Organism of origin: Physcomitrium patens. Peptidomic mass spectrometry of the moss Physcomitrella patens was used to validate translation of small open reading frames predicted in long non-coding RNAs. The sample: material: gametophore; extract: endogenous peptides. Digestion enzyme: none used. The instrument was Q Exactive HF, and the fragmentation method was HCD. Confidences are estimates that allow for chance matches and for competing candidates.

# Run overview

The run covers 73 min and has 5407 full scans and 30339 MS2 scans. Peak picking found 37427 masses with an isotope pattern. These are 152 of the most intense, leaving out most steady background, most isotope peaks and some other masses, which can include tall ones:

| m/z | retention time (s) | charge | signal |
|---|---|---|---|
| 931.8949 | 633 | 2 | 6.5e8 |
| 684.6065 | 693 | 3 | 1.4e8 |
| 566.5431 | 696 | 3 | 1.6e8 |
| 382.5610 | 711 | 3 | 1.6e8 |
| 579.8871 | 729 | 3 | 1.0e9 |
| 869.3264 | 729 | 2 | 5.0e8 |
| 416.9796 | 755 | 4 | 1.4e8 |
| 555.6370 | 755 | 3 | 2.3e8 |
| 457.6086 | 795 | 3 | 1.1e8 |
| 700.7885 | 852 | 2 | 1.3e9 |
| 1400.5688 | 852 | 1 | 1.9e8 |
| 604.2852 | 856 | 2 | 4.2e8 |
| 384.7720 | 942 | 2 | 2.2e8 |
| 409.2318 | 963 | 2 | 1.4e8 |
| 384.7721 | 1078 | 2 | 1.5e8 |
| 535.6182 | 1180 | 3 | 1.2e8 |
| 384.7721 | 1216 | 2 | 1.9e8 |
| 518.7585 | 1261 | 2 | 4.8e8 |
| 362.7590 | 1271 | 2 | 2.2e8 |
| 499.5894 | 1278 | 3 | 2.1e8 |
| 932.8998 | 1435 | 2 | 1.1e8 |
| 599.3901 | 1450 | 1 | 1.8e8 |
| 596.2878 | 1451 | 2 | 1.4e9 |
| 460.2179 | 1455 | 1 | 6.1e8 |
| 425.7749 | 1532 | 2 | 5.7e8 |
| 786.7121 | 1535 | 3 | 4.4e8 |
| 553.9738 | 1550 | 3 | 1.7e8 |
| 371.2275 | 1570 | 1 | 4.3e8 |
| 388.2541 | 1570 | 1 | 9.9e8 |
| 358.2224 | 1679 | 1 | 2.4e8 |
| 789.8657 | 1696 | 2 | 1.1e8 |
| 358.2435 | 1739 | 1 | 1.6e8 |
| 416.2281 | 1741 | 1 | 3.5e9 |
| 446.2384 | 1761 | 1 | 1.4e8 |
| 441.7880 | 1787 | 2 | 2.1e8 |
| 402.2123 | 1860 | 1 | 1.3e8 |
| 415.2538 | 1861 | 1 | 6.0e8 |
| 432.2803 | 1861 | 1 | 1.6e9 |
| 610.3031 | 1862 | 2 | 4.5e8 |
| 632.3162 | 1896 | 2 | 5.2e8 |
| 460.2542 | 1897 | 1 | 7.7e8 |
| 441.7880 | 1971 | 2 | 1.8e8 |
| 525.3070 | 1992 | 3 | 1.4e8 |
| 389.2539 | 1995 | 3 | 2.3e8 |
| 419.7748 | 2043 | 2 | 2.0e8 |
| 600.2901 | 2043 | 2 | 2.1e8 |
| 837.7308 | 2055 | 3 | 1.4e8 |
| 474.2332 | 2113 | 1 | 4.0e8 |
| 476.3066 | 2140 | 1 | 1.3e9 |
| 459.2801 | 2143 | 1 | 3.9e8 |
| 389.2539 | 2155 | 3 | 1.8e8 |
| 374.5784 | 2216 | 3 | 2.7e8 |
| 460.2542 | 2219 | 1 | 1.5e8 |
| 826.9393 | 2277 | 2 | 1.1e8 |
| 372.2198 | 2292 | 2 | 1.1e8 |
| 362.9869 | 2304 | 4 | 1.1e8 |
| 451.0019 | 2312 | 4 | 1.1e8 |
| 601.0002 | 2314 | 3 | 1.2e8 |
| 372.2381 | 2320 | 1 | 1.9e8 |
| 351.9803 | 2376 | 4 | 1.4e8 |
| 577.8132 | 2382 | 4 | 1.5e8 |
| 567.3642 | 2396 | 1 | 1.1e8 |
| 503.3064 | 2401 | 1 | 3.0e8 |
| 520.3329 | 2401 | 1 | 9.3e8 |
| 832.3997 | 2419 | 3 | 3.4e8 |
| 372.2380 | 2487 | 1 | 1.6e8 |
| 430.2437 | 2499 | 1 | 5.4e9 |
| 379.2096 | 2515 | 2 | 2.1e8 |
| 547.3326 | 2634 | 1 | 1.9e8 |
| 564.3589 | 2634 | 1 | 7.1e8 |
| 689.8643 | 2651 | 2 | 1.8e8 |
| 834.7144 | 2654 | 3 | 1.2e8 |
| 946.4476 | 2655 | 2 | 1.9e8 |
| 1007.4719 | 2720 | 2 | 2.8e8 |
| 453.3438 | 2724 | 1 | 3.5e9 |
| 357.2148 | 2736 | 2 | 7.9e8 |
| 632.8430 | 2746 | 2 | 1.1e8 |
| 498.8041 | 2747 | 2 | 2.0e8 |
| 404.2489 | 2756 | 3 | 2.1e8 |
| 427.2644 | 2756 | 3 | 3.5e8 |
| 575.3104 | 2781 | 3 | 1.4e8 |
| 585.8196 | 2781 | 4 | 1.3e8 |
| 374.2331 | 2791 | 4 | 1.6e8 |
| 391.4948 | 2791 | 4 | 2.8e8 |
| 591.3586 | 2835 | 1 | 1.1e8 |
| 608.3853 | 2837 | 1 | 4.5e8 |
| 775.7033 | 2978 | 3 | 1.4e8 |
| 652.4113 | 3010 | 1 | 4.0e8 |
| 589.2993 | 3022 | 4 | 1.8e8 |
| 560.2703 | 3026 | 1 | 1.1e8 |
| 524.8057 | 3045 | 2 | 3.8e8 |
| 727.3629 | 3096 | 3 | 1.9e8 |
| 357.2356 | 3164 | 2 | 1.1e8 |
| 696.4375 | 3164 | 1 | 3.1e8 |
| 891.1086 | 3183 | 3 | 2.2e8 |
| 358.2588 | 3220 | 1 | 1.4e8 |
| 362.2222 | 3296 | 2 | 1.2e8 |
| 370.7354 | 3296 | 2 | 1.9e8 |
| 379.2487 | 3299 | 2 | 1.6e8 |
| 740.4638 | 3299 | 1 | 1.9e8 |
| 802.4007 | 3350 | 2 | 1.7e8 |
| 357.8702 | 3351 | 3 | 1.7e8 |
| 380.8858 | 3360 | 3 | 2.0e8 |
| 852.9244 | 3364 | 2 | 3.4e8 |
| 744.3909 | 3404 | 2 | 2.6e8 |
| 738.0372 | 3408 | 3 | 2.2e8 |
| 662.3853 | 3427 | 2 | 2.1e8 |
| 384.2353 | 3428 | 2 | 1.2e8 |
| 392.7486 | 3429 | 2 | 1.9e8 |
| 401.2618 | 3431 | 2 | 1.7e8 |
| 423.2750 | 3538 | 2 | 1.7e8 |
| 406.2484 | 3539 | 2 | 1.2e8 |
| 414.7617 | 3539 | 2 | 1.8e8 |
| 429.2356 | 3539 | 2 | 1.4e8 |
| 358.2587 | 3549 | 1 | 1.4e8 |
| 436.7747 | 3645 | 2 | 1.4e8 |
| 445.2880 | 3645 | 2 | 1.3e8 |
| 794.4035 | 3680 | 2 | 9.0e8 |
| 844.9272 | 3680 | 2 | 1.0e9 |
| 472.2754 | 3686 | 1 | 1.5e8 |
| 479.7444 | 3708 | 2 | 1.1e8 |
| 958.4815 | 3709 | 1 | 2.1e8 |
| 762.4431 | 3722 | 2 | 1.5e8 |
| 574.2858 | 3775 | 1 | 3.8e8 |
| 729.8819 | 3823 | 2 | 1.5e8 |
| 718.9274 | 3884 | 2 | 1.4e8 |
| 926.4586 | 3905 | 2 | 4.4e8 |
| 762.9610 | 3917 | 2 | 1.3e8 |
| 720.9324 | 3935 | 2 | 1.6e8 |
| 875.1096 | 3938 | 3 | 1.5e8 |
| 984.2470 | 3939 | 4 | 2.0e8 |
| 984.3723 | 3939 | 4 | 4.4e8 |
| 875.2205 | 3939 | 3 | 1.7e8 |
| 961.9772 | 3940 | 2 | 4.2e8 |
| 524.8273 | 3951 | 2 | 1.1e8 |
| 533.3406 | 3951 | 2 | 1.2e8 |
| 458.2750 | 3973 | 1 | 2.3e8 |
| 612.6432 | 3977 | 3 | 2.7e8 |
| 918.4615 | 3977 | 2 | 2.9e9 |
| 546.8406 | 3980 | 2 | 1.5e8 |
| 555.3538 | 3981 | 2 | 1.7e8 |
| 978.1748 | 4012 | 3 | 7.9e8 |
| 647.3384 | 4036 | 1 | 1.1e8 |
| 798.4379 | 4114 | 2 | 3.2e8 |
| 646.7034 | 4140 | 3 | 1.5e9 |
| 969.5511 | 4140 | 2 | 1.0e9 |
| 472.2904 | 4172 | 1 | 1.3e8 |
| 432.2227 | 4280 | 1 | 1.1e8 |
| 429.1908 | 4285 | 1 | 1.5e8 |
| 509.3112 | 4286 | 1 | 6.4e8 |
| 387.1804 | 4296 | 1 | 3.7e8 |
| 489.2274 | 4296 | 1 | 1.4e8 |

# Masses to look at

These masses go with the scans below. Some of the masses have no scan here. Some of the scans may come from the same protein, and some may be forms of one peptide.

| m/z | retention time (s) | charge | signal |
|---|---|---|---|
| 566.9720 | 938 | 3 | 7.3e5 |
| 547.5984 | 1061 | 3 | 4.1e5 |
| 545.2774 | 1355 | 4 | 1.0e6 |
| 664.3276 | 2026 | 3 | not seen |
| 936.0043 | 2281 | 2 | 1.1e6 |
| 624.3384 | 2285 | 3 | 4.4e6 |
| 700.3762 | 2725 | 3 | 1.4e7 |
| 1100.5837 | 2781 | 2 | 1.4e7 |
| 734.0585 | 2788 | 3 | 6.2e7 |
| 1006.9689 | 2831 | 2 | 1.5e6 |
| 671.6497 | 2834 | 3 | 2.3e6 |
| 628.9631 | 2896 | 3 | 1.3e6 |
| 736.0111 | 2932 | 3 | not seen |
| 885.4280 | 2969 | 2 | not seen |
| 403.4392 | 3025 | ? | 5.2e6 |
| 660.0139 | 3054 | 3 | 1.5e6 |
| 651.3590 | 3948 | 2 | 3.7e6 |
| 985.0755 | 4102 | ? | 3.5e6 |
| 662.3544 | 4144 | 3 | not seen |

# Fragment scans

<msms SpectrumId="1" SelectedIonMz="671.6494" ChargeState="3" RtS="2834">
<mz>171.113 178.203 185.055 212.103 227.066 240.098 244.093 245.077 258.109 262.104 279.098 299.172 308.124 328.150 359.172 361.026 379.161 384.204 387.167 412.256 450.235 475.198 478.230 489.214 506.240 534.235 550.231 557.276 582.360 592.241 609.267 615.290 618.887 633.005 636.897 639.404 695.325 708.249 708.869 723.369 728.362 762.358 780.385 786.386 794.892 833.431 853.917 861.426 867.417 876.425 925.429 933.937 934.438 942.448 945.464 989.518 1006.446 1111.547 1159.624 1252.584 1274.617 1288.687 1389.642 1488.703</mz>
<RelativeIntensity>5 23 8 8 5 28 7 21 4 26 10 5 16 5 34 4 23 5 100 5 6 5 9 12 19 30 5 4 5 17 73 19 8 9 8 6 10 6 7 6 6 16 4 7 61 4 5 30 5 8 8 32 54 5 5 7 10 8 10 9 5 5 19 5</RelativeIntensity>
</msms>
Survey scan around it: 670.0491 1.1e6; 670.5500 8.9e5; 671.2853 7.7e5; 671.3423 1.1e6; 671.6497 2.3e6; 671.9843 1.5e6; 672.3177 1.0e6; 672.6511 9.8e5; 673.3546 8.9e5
Putative IDs:
  SGYAVHFVKGLQEGDYDQ [99%]
Source protein: Fibronectin type III-like domain-containing protein (LOC112276721, A0A2K1IG41)
Fragment matches:
b15^2+ 794.892
b17^2+ isotope 934.438
b17^2+ 933.937
b8 861.426
y2 262.104
b4 379.161
y2-NH3 245.077
b6 615.290
b7 762.358
b3 308.124
b11 1159.624
b5 478.230
b17-NH3^2+ 925.429
b16^2+ 876.425
b13^2+ 708.869
b15-NH3^2+ 786.386
y2-H2O 244.093
b9 989.518
a5 450.235
y6-H2O 708.249
b16-H2O^2+ 867.417
int(VHF) 384.204
int(GLQ) 299.172
a8 833.431

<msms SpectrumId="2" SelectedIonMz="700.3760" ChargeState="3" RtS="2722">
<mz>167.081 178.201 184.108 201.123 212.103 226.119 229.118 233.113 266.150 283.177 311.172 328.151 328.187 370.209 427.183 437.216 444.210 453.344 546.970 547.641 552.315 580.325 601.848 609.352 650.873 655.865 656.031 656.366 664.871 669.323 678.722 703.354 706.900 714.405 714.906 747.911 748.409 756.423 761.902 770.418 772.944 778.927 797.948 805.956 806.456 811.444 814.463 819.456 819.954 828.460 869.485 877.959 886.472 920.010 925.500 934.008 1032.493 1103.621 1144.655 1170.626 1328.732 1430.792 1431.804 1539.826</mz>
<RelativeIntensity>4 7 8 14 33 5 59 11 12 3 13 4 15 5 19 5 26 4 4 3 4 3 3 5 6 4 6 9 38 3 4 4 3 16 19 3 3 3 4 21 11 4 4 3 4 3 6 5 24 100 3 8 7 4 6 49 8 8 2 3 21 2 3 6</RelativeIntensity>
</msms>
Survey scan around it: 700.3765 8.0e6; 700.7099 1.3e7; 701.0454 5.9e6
Putative IDs:
  VEVPSGKSYIRLTPQPNVD [90%]
Source protein: Peroxiredoxin (PHYPA_025399, A9S0X9)
Fragment matches:
b15^2+ 828.460
b2 229.118
b17^2+ 934.008
int(PN) 212.103
y4 444.210
b15-NH3^2+ 819.954
y4-NH3 427.183
b3 328.187
a2 201.123
int(PNV) 311.172
y2 233.113
int(PN-CO) 184.108
y16-NH3^2+ 877.959
y16^2+ 886.472
b17-NH3^2+ 925.500
int(PSGK) 370.209
int(PQ) 226.119
b15-H2O^2+ 819.456
int(PQPN) 437.216
b13-H2O^2+ 706.900
y6 669.323
b13 isotope 1431.804
b13 1430.792

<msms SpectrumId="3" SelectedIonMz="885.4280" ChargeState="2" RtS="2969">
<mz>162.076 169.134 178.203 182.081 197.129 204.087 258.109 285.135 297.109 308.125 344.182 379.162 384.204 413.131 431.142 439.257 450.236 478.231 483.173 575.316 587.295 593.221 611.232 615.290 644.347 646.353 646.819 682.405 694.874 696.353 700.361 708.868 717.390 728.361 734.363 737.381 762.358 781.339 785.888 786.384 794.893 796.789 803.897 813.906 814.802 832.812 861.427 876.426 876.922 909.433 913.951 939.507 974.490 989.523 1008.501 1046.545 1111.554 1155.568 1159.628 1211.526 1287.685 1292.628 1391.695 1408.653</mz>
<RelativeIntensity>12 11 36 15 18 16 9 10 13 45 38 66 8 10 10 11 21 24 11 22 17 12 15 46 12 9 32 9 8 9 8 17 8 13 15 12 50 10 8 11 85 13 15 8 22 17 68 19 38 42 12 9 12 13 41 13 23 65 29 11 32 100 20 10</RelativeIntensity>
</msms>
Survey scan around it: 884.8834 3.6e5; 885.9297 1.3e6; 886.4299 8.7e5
Relative to scan 1, the neutral mass is about 243.08 Da lighter. Recurring here: that scan's b5, b6, b7, b8, b9, b11, b13^2+ and b15^2+.
Putative IDs:
  SGYAVHFVKGLQEGDY [99%]
Source protein: Fibronectin type III-like domain-containing protein (LOC112276721, A0A2K1IG41)
Fragment matches:
y11 1292.628
b15^2+ 794.893
b8 861.427
b4 379.162
y10 1155.568
b7 762.358
b6 615.290
b3 308.125
y8 909.433
y9 1008.501
prec-NH3^2+ 876.922
y11^2+ 646.819
b12 1287.685
b11 1159.628
b5 478.231
a5 450.236
y12 1391.695
prec-H2O^2+ 876.426
b13^2+ 708.868
a6 587.295
y5 611.232
a7 734.363
y1 182.081
b9 989.523
b10 1046.545
y2 297.109
b14^2+ 737.381
b12^2+ 644.347
y5-H2O 593.221
y4 483.173
b15-NH3^2+ 786.384
int(HF) 285.135
y7 781.339
y12^2+ 696.353
int(QE) 258.109
b13-NH3^2+ 700.361
b15-H2O^2+ 785.888
int(VHF) 384.204

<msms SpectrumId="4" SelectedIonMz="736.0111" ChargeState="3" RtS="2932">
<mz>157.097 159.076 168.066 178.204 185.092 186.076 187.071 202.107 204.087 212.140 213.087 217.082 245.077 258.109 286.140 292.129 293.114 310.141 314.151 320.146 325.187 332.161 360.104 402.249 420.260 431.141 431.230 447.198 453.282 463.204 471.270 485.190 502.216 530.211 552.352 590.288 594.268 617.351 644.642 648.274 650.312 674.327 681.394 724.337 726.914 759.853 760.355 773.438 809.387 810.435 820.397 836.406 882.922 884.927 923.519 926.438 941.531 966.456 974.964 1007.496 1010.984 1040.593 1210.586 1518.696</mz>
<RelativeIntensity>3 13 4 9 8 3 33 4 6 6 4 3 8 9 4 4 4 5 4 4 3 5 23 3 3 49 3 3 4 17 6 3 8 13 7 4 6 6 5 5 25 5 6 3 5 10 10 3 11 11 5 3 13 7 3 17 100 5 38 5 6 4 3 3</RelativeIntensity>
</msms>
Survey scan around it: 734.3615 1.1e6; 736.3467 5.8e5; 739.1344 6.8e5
Putative IDs:
  DAAPSFVADSTHGKIDFHQY [99%]
Source protein: Peroxiredoxin (PHYPA_025399, A9S0X9)
Fragment matches:
y17^2+ 974.964
b2 187.071
y17^3+ 650.312
y16^2+ 926.438
a2 159.076
y15^2+ 882.922
y14^2+ 809.387
y13^2+ isotope 760.355
y13^2+ 759.853
b3 258.109
y4 594.268
y2 310.141
y8 1007.496
int(PSF) 332.161
y17-NH3^2+ 966.456
int(VAD) 286.140
y2-NH3 293.114
y2-H2O 292.129
int(PSF-H2O) 314.151
int(PSFV) 431.230
y13 1518.696
y3 447.198
y12^2+ 724.337

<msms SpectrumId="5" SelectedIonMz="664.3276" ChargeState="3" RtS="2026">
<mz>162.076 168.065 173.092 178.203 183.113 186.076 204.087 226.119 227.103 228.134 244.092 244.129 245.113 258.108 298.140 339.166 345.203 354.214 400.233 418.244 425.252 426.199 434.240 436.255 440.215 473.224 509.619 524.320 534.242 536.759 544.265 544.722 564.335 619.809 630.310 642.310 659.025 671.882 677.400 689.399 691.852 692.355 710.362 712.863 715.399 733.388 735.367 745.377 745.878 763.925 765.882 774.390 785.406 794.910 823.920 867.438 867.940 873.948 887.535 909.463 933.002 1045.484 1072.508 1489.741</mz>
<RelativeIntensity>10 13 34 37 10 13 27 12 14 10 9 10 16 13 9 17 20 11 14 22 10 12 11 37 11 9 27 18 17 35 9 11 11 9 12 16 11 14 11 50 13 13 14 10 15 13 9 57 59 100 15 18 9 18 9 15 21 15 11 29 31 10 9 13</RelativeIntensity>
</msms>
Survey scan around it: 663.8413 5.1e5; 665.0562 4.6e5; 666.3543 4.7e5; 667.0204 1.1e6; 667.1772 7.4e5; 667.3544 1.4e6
Putative IDs:
  GAESVQDEGSDKVPAGKAVF [90%]
Source protein: Uncharacterized protein (LOC112283755, A9TKP2)
Fragment matches:
y7 689.399
y17^2+ isotope 867.940
y7^2+ 345.203
y15^2+ 774.390
y17^2+ 867.438
y15-NH3^2+ 765.882
y14^2+ 710.362
b3 258.108
b5-H2O 426.199
y16^2+ 823.920

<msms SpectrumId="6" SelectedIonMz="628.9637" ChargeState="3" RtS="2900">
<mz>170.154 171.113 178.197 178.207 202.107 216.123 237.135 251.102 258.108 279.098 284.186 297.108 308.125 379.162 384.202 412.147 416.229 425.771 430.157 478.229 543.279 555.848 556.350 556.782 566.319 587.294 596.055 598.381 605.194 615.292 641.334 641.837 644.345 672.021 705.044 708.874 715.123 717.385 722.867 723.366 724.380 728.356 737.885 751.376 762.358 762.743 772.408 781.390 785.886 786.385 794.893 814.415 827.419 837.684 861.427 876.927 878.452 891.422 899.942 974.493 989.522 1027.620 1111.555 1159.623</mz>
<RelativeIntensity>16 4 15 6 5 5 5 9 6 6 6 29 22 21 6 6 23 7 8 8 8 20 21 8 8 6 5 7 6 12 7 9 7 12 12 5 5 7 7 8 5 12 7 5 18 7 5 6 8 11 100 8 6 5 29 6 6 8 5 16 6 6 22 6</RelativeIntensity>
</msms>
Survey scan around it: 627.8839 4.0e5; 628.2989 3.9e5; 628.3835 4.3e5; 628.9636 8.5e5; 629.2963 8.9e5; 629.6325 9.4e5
Relative to scan 3, the neutral mass is about 115.03 Da heavier. The peaks in common include that scan's b6, b7, b8, b9, b11, b12^2+, b13^2+ and b15^2+. Moved by the same mass: scan 3's y1 to 297.108 (y2 here).
Putative IDs:
  SGYAVHFVKGLQEGDYD [99%]
Source protein: Fibronectin type III-like domain-containing protein (LOC112276721, A0A2K1IG41)
Fragment matches:
b15^2+ 794.893
b8 861.427
y2 297.108
b3 308.125
b4 379.162
b7 762.358
b6 615.292
b15-NH3^2+ 786.385
int(QEGD) 430.157
b15-H2O^2+ 785.886
b5 478.229
b12^2+ 644.345
int(VHF) 384.202
y2-H2O 279.098
b11 1159.623
int(QE) 258.108
b9 989.522
a6 587.294
int(VH) 237.135
b13^2+ 708.874
int(AV) 171.113

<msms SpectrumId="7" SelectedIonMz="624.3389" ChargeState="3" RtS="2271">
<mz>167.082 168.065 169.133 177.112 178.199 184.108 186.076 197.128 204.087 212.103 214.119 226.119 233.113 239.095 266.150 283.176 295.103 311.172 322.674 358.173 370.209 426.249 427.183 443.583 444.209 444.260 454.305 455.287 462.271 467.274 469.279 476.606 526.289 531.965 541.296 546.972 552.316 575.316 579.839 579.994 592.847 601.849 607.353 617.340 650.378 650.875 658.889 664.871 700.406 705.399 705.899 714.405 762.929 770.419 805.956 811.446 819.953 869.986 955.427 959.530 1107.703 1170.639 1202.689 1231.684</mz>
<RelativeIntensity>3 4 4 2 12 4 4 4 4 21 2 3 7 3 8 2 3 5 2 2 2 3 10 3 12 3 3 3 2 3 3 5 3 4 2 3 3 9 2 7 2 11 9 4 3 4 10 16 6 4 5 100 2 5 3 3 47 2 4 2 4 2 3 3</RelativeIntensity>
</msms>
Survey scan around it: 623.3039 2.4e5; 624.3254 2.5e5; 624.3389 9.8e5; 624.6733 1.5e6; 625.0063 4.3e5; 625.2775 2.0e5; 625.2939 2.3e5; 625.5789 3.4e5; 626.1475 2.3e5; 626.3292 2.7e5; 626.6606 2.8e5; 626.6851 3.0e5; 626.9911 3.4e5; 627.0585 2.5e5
Against scan 2, this peptide measures about 228.11 Da lighter. The peaks in common include scan 2's y2 and y4. Shifted by that mass, divided by the ion's charge: scan 2's b13 to 1202.689 (b11 here), b15^2+ to 714.405 (b13^2+ here), b17^2+ to 819.953 (b15^2+ here).
Putative IDs:
  VPSGKSYIRLTPQPNVD [90%]
Source protein: Peroxiredoxin (PHYPA_025399, A9S0X9)
Fragment matches:
b13^2+ 714.405
b15^2+ 819.953
int(PN) 212.103
y4 444.209
b11^2+ 601.849
y4-NH3 427.183
b3-H2O 266.150
y2 233.113
b13-H2O^2+ isotope 705.899
int(PNV) 311.172
b2 197.128
int(PN-CO) 184.108
b13-H2O^2+ 705.399
a2 169.133
b12^2+ isotope 650.875
b15-NH3^2+ 811.446
b12^2+ 650.378
int(PQ) 226.119
b5 469.279
b11 1202.689
b14^2+ 762.929
int(PSGK) 370.209
b11-H2O^2+ 592.847
int(NV) 214.119

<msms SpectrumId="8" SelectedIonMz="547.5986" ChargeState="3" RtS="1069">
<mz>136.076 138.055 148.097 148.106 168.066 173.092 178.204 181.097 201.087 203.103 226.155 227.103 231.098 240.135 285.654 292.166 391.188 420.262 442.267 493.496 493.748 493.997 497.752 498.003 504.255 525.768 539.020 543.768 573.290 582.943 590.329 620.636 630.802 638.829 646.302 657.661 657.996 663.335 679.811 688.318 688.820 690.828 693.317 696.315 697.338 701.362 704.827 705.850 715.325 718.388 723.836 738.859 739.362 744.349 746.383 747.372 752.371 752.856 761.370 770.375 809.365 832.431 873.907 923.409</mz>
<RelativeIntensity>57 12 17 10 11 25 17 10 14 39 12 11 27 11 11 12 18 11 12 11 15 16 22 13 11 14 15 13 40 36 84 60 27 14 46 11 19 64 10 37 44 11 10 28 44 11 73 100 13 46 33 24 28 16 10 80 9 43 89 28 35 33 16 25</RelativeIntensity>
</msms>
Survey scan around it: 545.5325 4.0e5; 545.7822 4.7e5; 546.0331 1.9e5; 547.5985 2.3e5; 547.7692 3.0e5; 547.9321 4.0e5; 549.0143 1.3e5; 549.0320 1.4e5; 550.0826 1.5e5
Putative IDs:
  TEGRAMYNQGRSGLT [99%]
Source protein: Fibronectin type III-like domain-containing protein (LOC112276721, A0A2K1IG41)
Fragment matches:
y13^2+ 705.850
b14^2+ 761.370
y6 590.329
b13^2+ 704.827
immonium Y 136.076
b6 646.302
y7 718.388
y13-NH3^2+ 697.338
b14-NH3^2+ 752.856
a2 203.103
b7 809.365
y8 832.431
b13-NH3^2+ 696.315
y14^2+ 770.375
b2 231.098
b8 923.409
y7-NH3 701.362
b14-H2O^2+ 752.371

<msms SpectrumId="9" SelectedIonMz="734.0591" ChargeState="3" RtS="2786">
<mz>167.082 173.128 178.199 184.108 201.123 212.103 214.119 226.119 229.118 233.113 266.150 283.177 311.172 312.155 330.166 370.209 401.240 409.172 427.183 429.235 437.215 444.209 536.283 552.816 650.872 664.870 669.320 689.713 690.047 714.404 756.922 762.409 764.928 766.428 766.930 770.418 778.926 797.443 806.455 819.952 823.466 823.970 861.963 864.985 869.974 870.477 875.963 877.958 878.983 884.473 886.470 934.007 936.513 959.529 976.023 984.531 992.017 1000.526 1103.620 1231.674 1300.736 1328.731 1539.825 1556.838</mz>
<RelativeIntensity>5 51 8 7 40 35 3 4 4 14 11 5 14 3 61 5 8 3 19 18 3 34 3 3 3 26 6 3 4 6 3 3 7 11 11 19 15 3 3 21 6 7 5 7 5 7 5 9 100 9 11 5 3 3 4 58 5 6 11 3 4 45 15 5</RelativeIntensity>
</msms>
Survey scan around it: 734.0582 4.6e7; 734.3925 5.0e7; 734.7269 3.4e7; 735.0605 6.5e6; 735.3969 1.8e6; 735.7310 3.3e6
Against scan 2, the neutral mass is about 101.05 Da heavier. Recurring here: scan 2's y2, y4, y6 and y16^2+. Moved by the same mass, divided by the ion's charge: that scan's b2 to 330.166 (b3 here), b3 to 429.235 (b4 here), b15^2+ to 878.983 (b16^2+ here), b17^2+ to 984.531 (b18^2+ here).
Putative IDs:
  TVEVPSGKSYIRLTPQPNVD [90%]
Source protein: Peroxiredoxin (PHYPA_025399, A9S0X9)
Fragment matches:
b16^2+ 878.983
b3 330.166
b18^2+ 984.531
a2 173.128
b2 201.123
int(PN) 212.103
y4 444.209
y4-NH3 427.183
b4 429.235
int(PNV) 311.172
y2 233.113
b14^2+ isotope 766.930
b14^2+ 766.428
y16^2+ 886.470
y16-NH3^2+ 877.958
a4 401.240
b16-NH3^2+ 870.477
int(PN-CO) 184.108
y18^2+ 1000.526
y6 669.320
b16-H2O^2+ 869.974
y18-NH3^2+ 992.017
int(PSGK) 370.209
int(PQ) 226.119
b18-NH3^2+ 976.023
int(VE) 229.118
int(NV) 214.119
b3-H2O 312.155
int(PQPN) 437.215
int(PQPNV) 536.283

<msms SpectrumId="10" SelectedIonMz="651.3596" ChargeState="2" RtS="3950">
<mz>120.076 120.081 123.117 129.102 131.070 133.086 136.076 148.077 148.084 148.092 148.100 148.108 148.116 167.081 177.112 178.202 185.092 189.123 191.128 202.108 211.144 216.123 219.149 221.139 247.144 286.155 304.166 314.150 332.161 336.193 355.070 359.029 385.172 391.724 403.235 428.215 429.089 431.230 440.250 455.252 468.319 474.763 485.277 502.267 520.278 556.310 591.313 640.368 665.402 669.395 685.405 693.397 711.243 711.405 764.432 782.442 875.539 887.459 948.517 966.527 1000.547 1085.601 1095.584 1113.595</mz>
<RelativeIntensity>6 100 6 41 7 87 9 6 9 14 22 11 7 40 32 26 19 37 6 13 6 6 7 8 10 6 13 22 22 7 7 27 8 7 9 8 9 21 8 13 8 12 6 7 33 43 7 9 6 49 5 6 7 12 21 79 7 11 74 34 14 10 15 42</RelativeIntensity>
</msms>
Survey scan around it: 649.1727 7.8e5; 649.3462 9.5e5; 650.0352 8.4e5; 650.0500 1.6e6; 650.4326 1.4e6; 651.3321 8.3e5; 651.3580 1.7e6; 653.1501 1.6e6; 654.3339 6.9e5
Putative IDs:
  [Acetyl]-ALKLGDAAPSFVA [98%]
Source protein: Peroxiredoxin (PHYPA_025399, A9S0X9)
Fragment matches:
immonium F 120.081
b8 782.442
b10-H2O 948.517
b11 1113.595
int(PS-H2O) 167.081
y2 189.123
b10 966.527
y5 520.278
int(PSF-H2O) 314.150
int(PSF) 332.161
int(PSFV) 431.230
b8-H2O 764.432
int(PS) 185.092
b11-H2O 1095.584
b10-H2O^2+ 474.763
b7 711.405
a11 1085.601
int(FV) 247.144
b6 640.368
b4 468.319
b9^2+ 440.250
int(FV-CO) 219.149
y5-H2O 502.267
y6 591.313
y3 336.193
b8^2+ 391.724
b7-H2O 693.397

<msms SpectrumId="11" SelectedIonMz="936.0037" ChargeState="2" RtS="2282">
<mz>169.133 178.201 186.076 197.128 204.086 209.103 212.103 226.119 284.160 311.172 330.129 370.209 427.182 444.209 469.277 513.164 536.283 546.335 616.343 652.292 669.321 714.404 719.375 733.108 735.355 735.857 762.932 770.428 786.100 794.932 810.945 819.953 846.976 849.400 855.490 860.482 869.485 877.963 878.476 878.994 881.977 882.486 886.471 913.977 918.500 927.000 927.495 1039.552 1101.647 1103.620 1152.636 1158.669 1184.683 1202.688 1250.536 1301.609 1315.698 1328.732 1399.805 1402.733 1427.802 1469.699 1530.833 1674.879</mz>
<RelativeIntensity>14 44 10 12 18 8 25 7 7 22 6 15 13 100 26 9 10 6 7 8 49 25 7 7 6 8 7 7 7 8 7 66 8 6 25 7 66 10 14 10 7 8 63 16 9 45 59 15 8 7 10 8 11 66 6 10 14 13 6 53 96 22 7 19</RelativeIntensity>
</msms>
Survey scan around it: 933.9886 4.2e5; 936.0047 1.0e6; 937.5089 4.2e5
Same neutral mass as scan 7, in a different charge state and at about the same time. Recurring here: that scan's b2, b5, b11, b13^2+, b14^2+, b15^2+ and y4.
Putative IDs:
  VPSGKSYIRLTPQPNVD [99%]
Source protein: Peroxiredoxin (PHYPA_025399, A9S0X9)
Fragment matches:
y4 444.209
b13 1427.802
b15^2+ 819.953
b16^2+ 869.485
b11 1202.688
y16^2+ 886.471
prec-NH3^2+ 927.495
y12 1402.733
y6 669.321
prec-H2O^2+ 927.000
b5 469.277
b13^2+ 714.404
int(PN) 212.103
int(PNV) 311.172
y15 1674.879
y9 1039.552
int(PSGK) 370.209
y11 1315.698
a2 169.133
y4-NH3 427.182
b2 197.128
b11-H2O 1184.683
y16-NH3^2+ 877.963
int(PQPNV) 536.283
y10 1152.636
y6-NH3 652.292
b10 1101.647
b7 719.375
b15-H2O^2+ 810.945
b16-H2O^2+ 860.482
b3 284.160
int(PQ) 226.119
b14^2+ 762.932
y13 1530.833
y3-NH3 330.129
a13 1399.805

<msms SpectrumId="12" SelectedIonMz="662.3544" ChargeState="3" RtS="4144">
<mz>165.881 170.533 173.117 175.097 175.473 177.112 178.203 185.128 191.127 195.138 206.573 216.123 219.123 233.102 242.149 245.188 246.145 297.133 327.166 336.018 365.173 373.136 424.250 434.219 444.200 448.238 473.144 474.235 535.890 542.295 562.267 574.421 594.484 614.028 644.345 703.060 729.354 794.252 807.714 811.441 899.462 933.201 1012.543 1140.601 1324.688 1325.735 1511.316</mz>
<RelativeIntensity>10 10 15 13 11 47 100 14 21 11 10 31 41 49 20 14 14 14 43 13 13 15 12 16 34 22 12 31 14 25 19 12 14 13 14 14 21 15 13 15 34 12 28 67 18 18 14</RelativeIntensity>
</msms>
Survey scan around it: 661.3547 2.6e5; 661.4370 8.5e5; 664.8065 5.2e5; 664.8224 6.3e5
Putative IDs:
  [Acetyl]-ASDGLSRIGLAGLAVMGQNL [90%]
Source protein: 6-phosphogluconate dehydrogenase, decarboxylating (LOC112289741, A9U2X9)
Fragment matches:
b12 1140.601
b9 899.462
b10 1012.543
b11^2+ 542.295
b7 729.354
int(GLA) 242.149
y5 562.267
b4 373.136
y2 246.145

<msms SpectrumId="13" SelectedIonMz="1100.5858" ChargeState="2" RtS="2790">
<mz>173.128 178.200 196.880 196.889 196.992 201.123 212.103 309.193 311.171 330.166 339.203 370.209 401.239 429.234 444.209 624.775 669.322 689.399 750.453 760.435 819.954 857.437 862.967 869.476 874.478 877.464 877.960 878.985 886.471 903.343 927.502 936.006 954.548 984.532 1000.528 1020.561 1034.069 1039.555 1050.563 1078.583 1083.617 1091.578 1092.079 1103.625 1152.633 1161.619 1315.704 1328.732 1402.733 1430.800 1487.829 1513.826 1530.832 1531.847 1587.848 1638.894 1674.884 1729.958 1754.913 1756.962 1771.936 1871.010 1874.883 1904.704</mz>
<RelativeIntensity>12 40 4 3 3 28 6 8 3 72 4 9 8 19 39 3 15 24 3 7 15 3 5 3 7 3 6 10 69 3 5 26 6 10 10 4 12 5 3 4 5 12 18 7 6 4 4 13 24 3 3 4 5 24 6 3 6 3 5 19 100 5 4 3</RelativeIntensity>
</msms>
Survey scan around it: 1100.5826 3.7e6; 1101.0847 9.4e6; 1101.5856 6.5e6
Same neutral mass as scan 9, at another charge and at about the same time. Shared peaks include that scan's b3, b4, b16^2+, b18^2+, y4, y6, y16^2+ and y18^2+.
Putative IDs:
  TVEVPSGKSYIRLTPQPNVD [99%]
Source protein: Peroxiredoxin (PHYPA_025399, A9S0X9)
Fragment matches:
y16 1771.936
b3 330.166
y16^2+ 886.471
y4 444.209
b2 201.123
y17^2+ 936.006
b14 1531.847
y12 1402.733
b16 1756.962
b4 429.234
prec-NH3^2+ 1092.079
y6 669.322
a2 173.128
b19^2+ 1034.069
prec-H2O^2+ 1091.578
b16^2+ 878.985
y18^2+ 1000.528
b18^2+ 984.532
int(PSGK) 370.209
a4 401.239
y10 1152.633
y15 1674.884
y14 1587.848
y16-NH3^2+ 877.960
int(PN) 212.103
y9 1039.555
y16-NH3 1754.913
b17^2+ 927.502
y17 1871.010
y13 1530.832
b11 1161.619
y11 1315.704
b14-H2O 1513.826
y16-H2O^2+ 877.464
int(PNV) 311.171
b13 1430.800

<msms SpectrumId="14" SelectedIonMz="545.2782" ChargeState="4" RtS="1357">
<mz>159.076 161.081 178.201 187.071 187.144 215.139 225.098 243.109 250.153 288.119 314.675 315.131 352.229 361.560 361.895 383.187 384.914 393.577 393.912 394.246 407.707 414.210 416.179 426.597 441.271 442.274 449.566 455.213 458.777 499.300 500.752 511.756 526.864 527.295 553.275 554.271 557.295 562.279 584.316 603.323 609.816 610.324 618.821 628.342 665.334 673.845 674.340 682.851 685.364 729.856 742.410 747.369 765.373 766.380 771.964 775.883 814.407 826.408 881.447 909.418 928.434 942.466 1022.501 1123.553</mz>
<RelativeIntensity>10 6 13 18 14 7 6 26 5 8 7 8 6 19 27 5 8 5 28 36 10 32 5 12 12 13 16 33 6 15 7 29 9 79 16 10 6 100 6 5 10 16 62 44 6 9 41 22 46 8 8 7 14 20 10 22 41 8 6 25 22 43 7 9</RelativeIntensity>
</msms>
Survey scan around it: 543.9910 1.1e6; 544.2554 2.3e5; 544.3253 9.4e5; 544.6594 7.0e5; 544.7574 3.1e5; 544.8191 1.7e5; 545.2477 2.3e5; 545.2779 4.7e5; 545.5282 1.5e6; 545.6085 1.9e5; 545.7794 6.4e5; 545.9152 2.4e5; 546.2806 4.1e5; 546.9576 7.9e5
Putative IDs:
  DRAAITGEQLTIGSHEQKHS [99%]
Source protein: 6-phosphogluconate dehydrogenase, decarboxylating (LOC112289741, A9U2X9)
Fragment matches:
y10^2+ 562.279
b5 527.295
y11^2+ 618.821
b7 685.364
b6 628.342
b9 942.466
b8 814.407
y12-NH3^2+ 674.340
y8^2+ 455.213
b4 414.210
y9^2+ 511.756
y2 243.109
y8 909.418
y12^2+ 682.851
y14^2+ 775.883
int(GE) 187.071
y10-H2O^2+ 553.275
a5 499.300
int(IT-CO) 187.144
y6 765.373
int(TG) 159.076
b8^2+ 407.707
y11-H2O^2+ 609.816
y10 1123.553
y12-H2O^2+ 673.845
int(TGE) 288.119
y15^2+ 826.408
int(GEQ) 315.131
int(IT) 215.139
y13^2+ 747.369
y9 1022.501
b6^2+ 314.675
y2-H2O 225.098
y6^2+ 383.187
int(TGEQ) 416.179

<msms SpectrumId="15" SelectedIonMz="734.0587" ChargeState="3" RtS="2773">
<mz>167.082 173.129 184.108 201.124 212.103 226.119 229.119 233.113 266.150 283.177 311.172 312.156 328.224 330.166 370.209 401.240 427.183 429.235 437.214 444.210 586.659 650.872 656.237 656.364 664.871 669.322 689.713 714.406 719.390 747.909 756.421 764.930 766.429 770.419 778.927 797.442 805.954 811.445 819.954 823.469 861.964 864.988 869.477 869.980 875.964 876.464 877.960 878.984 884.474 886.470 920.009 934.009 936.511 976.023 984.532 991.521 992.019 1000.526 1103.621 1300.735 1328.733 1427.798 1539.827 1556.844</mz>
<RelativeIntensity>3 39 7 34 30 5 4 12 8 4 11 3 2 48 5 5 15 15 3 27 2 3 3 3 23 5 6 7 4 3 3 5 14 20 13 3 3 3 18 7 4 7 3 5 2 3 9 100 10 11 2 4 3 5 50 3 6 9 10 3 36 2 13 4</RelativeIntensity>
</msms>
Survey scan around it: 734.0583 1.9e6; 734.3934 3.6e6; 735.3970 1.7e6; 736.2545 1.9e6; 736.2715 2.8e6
The same precursor as scan 9 and at about the same time. Shared peaks include that scan's b14^2+, b16^2+, b18^2+, y2, y4, y6, y16^2+ and y18^2+.
Putative IDs:
  TVEVPSGKSYIRLTPQPNVD [90%]
Source protein: Peroxiredoxin (PHYPA_025399, A9S0X9)
Fragment matches:
b16^2+ 878.984
b18^2+ 984.532
b3 330.166
a2 173.129
b2 201.124
int(PN) 212.103
y4 444.210
y4-NH3 427.183
b4 429.235
b14^2+ 766.429
y2 233.113
y16^2+ 886.470
int(PNV) 311.172
y18^2+ 1000.526
y16-NH3^2+ 877.960
int(PN-CO) 184.108
y18-NH3^2+ 992.019
int(PQ) 226.119
b16-H2O^2+ 869.980
int(PSGK) 370.209
a4 401.240
b18-NH3^2+ 976.023
y6 669.322
int(VE) 229.119
b15-H2O^2+ 805.954
y18-H2O^2+ 991.521
int(PQPN) 437.214
b3-H2O 312.156

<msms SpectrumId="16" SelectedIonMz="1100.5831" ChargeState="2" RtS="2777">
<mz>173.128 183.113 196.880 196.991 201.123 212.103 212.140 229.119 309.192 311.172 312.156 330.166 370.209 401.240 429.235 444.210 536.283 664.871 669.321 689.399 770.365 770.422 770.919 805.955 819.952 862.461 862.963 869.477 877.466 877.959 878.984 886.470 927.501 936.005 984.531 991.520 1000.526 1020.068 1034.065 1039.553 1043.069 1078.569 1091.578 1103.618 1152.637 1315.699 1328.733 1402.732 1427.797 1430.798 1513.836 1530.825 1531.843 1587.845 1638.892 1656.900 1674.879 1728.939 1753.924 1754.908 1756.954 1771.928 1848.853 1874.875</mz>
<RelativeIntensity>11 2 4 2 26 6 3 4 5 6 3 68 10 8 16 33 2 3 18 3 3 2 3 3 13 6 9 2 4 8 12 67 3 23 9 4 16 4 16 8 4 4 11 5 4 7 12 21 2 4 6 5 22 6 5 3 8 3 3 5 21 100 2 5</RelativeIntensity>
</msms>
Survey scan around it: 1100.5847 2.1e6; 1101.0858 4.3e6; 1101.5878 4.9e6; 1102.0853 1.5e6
The same neutral mass as scan 15, at another charge and at about the same time. The peaks in common include scan 15's b3, b4, b16^2+, b18^2+, y4, y6, y16^2+ and y18^2+.
Putative IDs:
  TVEVPSGKSYIRLTPQPNVD [99%]
Source protein: Peroxiredoxin (PHYPA_025399, A9S0X9)
Fragment matches:
y16 1771.928
b3 330.166
y16^2+ 886.470
y4 444.210
b2 201.123
y17^2+ 936.005
b14 1531.843
y12 1402.732
b16 1756.954
y6 669.321
b4 429.235
b19^2+ 1034.065
y18^2+ 1000.526
b16^2+ 878.984
a2 173.128
prec-H2O^2+ 1091.578
int(PSGK) 370.209
b18^2+ 984.531
y16-NH3^2+ 877.959
y15 1674.879
a4 401.240
y9 1039.553
y11 1315.699
y14 1587.845
int(PN) 212.103
b14-H2O 1513.836
int(PNV) 311.172
y16-NH3 1754.908
y13 1530.825
y16-H2O^2+ 877.466
y10 1152.637
b13 1430.798
int(VE) 229.119
y18-H2O^2+ 991.520
y16-H2O 1753.924
b17^2+ 927.501
b15-H2O^2+ 805.955
b3-H2O 312.156
y7 770.365
int(PQPNV) 536.283
b2-H2O 183.113

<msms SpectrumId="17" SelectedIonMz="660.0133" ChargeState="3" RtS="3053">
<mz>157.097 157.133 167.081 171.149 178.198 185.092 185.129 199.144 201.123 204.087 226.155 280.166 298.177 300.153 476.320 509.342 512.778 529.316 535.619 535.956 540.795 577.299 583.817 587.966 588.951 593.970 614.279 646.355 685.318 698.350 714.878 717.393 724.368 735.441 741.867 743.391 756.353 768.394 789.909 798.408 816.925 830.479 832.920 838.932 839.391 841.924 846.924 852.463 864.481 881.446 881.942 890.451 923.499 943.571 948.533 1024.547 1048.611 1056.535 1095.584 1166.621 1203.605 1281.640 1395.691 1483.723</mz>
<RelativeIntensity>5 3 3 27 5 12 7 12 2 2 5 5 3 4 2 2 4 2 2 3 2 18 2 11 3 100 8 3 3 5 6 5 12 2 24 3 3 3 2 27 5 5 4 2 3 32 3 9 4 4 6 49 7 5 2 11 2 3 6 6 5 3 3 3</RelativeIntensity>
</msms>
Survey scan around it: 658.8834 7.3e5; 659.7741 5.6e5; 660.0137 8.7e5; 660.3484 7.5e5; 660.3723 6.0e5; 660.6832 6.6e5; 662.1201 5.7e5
Putative IDs:
  VVPSLSNDAATAKFPKGFE [99%]
Source protein: Peroxiredoxin (PHYPA_025399, A9S0X9)
Fragment matches:
y17^3+ 593.970
y17^2+ 890.451
y16^2+ 841.924
a2 171.149
y15^2+ 798.408
y14^2+ 741.867
y5 577.299
int(PS) 185.092
b2 199.144
y6 724.368
y9 1024.547
y7 852.463
int(PSLSND) 614.279
y8 923.499
y17-NH3^2+ 881.942
y11 1166.621
y10 1095.584
int(PS-CO) 157.097
int(PSL-H2O) 280.166
int(PK) 226.155
y13^2+ 698.350
y16-H2O^2+ 832.920
y17-H2O^2+ 881.446
y9^2+ 512.778
y12 1281.640
int(PSL) 298.177
int(PS-H2O) 167.081
y13 1395.691
y11^2+ 583.817
int(SL) 201.123

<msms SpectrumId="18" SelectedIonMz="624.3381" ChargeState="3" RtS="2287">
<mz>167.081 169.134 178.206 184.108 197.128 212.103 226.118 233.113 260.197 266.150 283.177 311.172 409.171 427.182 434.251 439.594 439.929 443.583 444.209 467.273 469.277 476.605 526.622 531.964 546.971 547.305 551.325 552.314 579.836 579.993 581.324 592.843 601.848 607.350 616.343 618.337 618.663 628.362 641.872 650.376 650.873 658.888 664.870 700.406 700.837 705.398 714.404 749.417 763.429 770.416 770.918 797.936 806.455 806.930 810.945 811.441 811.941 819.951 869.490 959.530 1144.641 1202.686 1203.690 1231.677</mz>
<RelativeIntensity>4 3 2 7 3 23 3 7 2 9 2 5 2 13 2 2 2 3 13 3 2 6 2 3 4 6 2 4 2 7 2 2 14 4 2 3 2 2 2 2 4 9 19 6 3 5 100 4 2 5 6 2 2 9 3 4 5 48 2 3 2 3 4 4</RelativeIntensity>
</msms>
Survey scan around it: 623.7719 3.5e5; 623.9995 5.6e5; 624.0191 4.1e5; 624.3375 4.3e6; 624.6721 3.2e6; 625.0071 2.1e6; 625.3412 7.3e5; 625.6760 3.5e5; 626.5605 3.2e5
Same neutral mass as scan 11, at another charge and at about the same time. Recurring here: that scan's b2, b5, b11, b13^2+, b15^2+, b16^2+ and y4.
Putative IDs:
  VPSGKSYIRLTPQPNVD [99%]
Source protein: Peroxiredoxin (PHYPA_025399, A9S0X9)
Fragment matches:
b13^2+ 714.404
b15^2+ 819.951
int(PN) 212.103
b11^2+ 601.848
y4 444.209
y4-NH3 427.182
b3-H2O 266.150
y2 233.113
int(PN-CO) 184.108
int(PNV) 311.172
b13-H2O^2+ 705.398
b15-NH3^2+ isotope 811.941
b11 isotope 1203.690
b12^2+ isotope 650.873
b15-NH3^2+ 811.441
b11 1202.686
int(PQ) 226.118
prec-H2O^3+ 618.337
a2 169.134
b15-H2O^2+ 810.945
b2 197.128
b12^2+ 650.376
b5 469.277
b11-H2O^2+ 592.843
b10^2+ 551.325
prec-NH3^3+ 618.663
b16^2+ 869.490

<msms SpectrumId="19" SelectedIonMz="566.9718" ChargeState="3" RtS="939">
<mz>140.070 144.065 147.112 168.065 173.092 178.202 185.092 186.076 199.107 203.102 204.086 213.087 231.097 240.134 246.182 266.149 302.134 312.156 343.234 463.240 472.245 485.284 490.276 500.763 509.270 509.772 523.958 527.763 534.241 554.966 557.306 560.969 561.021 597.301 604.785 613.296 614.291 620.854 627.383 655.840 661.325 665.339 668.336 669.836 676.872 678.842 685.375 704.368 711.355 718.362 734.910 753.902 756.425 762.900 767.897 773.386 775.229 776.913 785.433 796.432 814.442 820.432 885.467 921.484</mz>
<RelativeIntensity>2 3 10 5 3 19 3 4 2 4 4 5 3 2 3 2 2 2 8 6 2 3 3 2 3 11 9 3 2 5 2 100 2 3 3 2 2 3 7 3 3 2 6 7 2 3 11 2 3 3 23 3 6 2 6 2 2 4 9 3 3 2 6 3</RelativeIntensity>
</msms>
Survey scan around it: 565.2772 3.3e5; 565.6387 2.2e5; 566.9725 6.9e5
Putative IDs:
  ETVERAKEEGNLPVK [99%]
Source protein: 6-phosphogluconate dehydrogenase, decarboxylating (LOC112289741, A9U2X9)
Fragment matches:
prec-H2O^3+ 560.969
y13^2+ 734.910
y12^2+ 685.375
y1 147.112
y14^3+ 523.958
y14^2+ 785.433
y3 343.234
b12-H2O^2+ 669.836
y6 627.383
y8 885.467
b6-H2O 668.336
b8-H2O^2+ 463.240
b14-H2O^2+ 767.897
y7 756.425
b2-H2O 213.087
a2 203.102
b13-H2O^2+ 718.362
b12^2+ 678.842
b7-H2O 796.432
int(ERAK) 485.284
b7 814.442
b2 231.097
b9-H2O^2+ 527.763
y13^3+ 490.276
b5-H2O 597.301
y11^2+ 620.854
y2 246.182
b8^2+ 472.245
b11-H2O^2+ 613.296
b3-H2O 312.156

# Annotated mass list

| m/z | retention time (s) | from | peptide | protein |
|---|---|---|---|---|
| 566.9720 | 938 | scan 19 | ETVERAKEEGNLPVK | 6-phosphogluconate dehydrogenase, decarboxylating (A9U2X9) |
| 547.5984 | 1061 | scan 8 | TEGRAMYNQGRSGLT | Fibronectin type III-like domain-containing protein (A0A2K1IG41) |
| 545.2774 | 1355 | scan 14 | DRAAITGEQLTIGSHEQKHS | 6-phosphogluconate dehydrogenase, decarboxylating (A9U2X9) |
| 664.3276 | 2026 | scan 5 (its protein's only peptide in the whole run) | GAESVQDEGSDKVPAGKAVF | Uncharacterized protein (A9TKP2) (rests on one peptide) |
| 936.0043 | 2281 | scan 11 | VPSGKSYIRLTPQPNVD | Peroxiredoxin (A9S0X9) |
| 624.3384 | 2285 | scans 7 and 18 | VPSGKSYIRLTPQPNVD | Peroxiredoxin (A9S0X9) |
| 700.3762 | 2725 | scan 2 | VEVPSGKSYIRLTPQPNVD | Peroxiredoxin (A9S0X9) |
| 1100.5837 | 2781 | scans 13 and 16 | TVEVPSGKSYIRLTPQPNVD | Peroxiredoxin (A9S0X9) |
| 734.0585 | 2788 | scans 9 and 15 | TVEVPSGKSYIRLTPQPNVD | Peroxiredoxin (A9S0X9) |
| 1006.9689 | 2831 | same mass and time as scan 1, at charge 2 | SGYAVHFVKGLQEGDYDQ | Fibronectin type III-like domain-containing protein (A0A2K1IG41) |
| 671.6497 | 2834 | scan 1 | SGYAVHFVKGLQEGDYDQ | Fibronectin type III-like domain-containing protein (A0A2K1IG41) |
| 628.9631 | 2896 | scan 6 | SGYAVHFVKGLQEGDYD | Fibronectin type III-like domain-containing protein (A0A2K1IG41) |
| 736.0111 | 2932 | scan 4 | DAAPSFVADSTHGKIDFHQY | Peroxiredoxin (A9S0X9) |
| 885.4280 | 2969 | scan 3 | SGYAVHFVKGLQEGDY | Fibronectin type III-like domain-containing protein (A0A2K1IG41) |
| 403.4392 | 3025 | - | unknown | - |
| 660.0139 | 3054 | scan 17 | VVPSLSNDAATAKFPKGFE | Peroxiredoxin (A9S0X9) |
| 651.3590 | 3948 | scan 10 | [Acetyl]-ALKLGDAAPSFVA | Peroxiredoxin (A9S0X9) |
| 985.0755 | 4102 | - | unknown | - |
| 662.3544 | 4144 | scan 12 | [Acetyl]-ASDGLSRIGLAGLAVMGQNL | 6-phosphogluconate dehydrogenase, decarboxylating (A9U2X9) |

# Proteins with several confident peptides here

- Scans 1, 3, 6 and 8: 4 peptides of Fibronectin type III-like domain-containing protein (LOC112276721, A0A2K1IG41). These scans cover residues 144-158 and 187-204 of its 800 residues.
- Scans 2, 4, 7, 9, 10, 11, 13, 15, 16, 17 and 18: 6 peptides of Peroxiredoxin (PHYPA_025399, A9S0X9). These scans cover residues 2-26 and 184-222 of its 222 residues.
- Scans 12, 14 and 19: 3 peptides of 6-phosphogluconate dehydrogenase, decarboxylating (LOC112289741, A9U2X9). These scans cover residues 2-21, 44-58 and 487-506 of its 506 residues.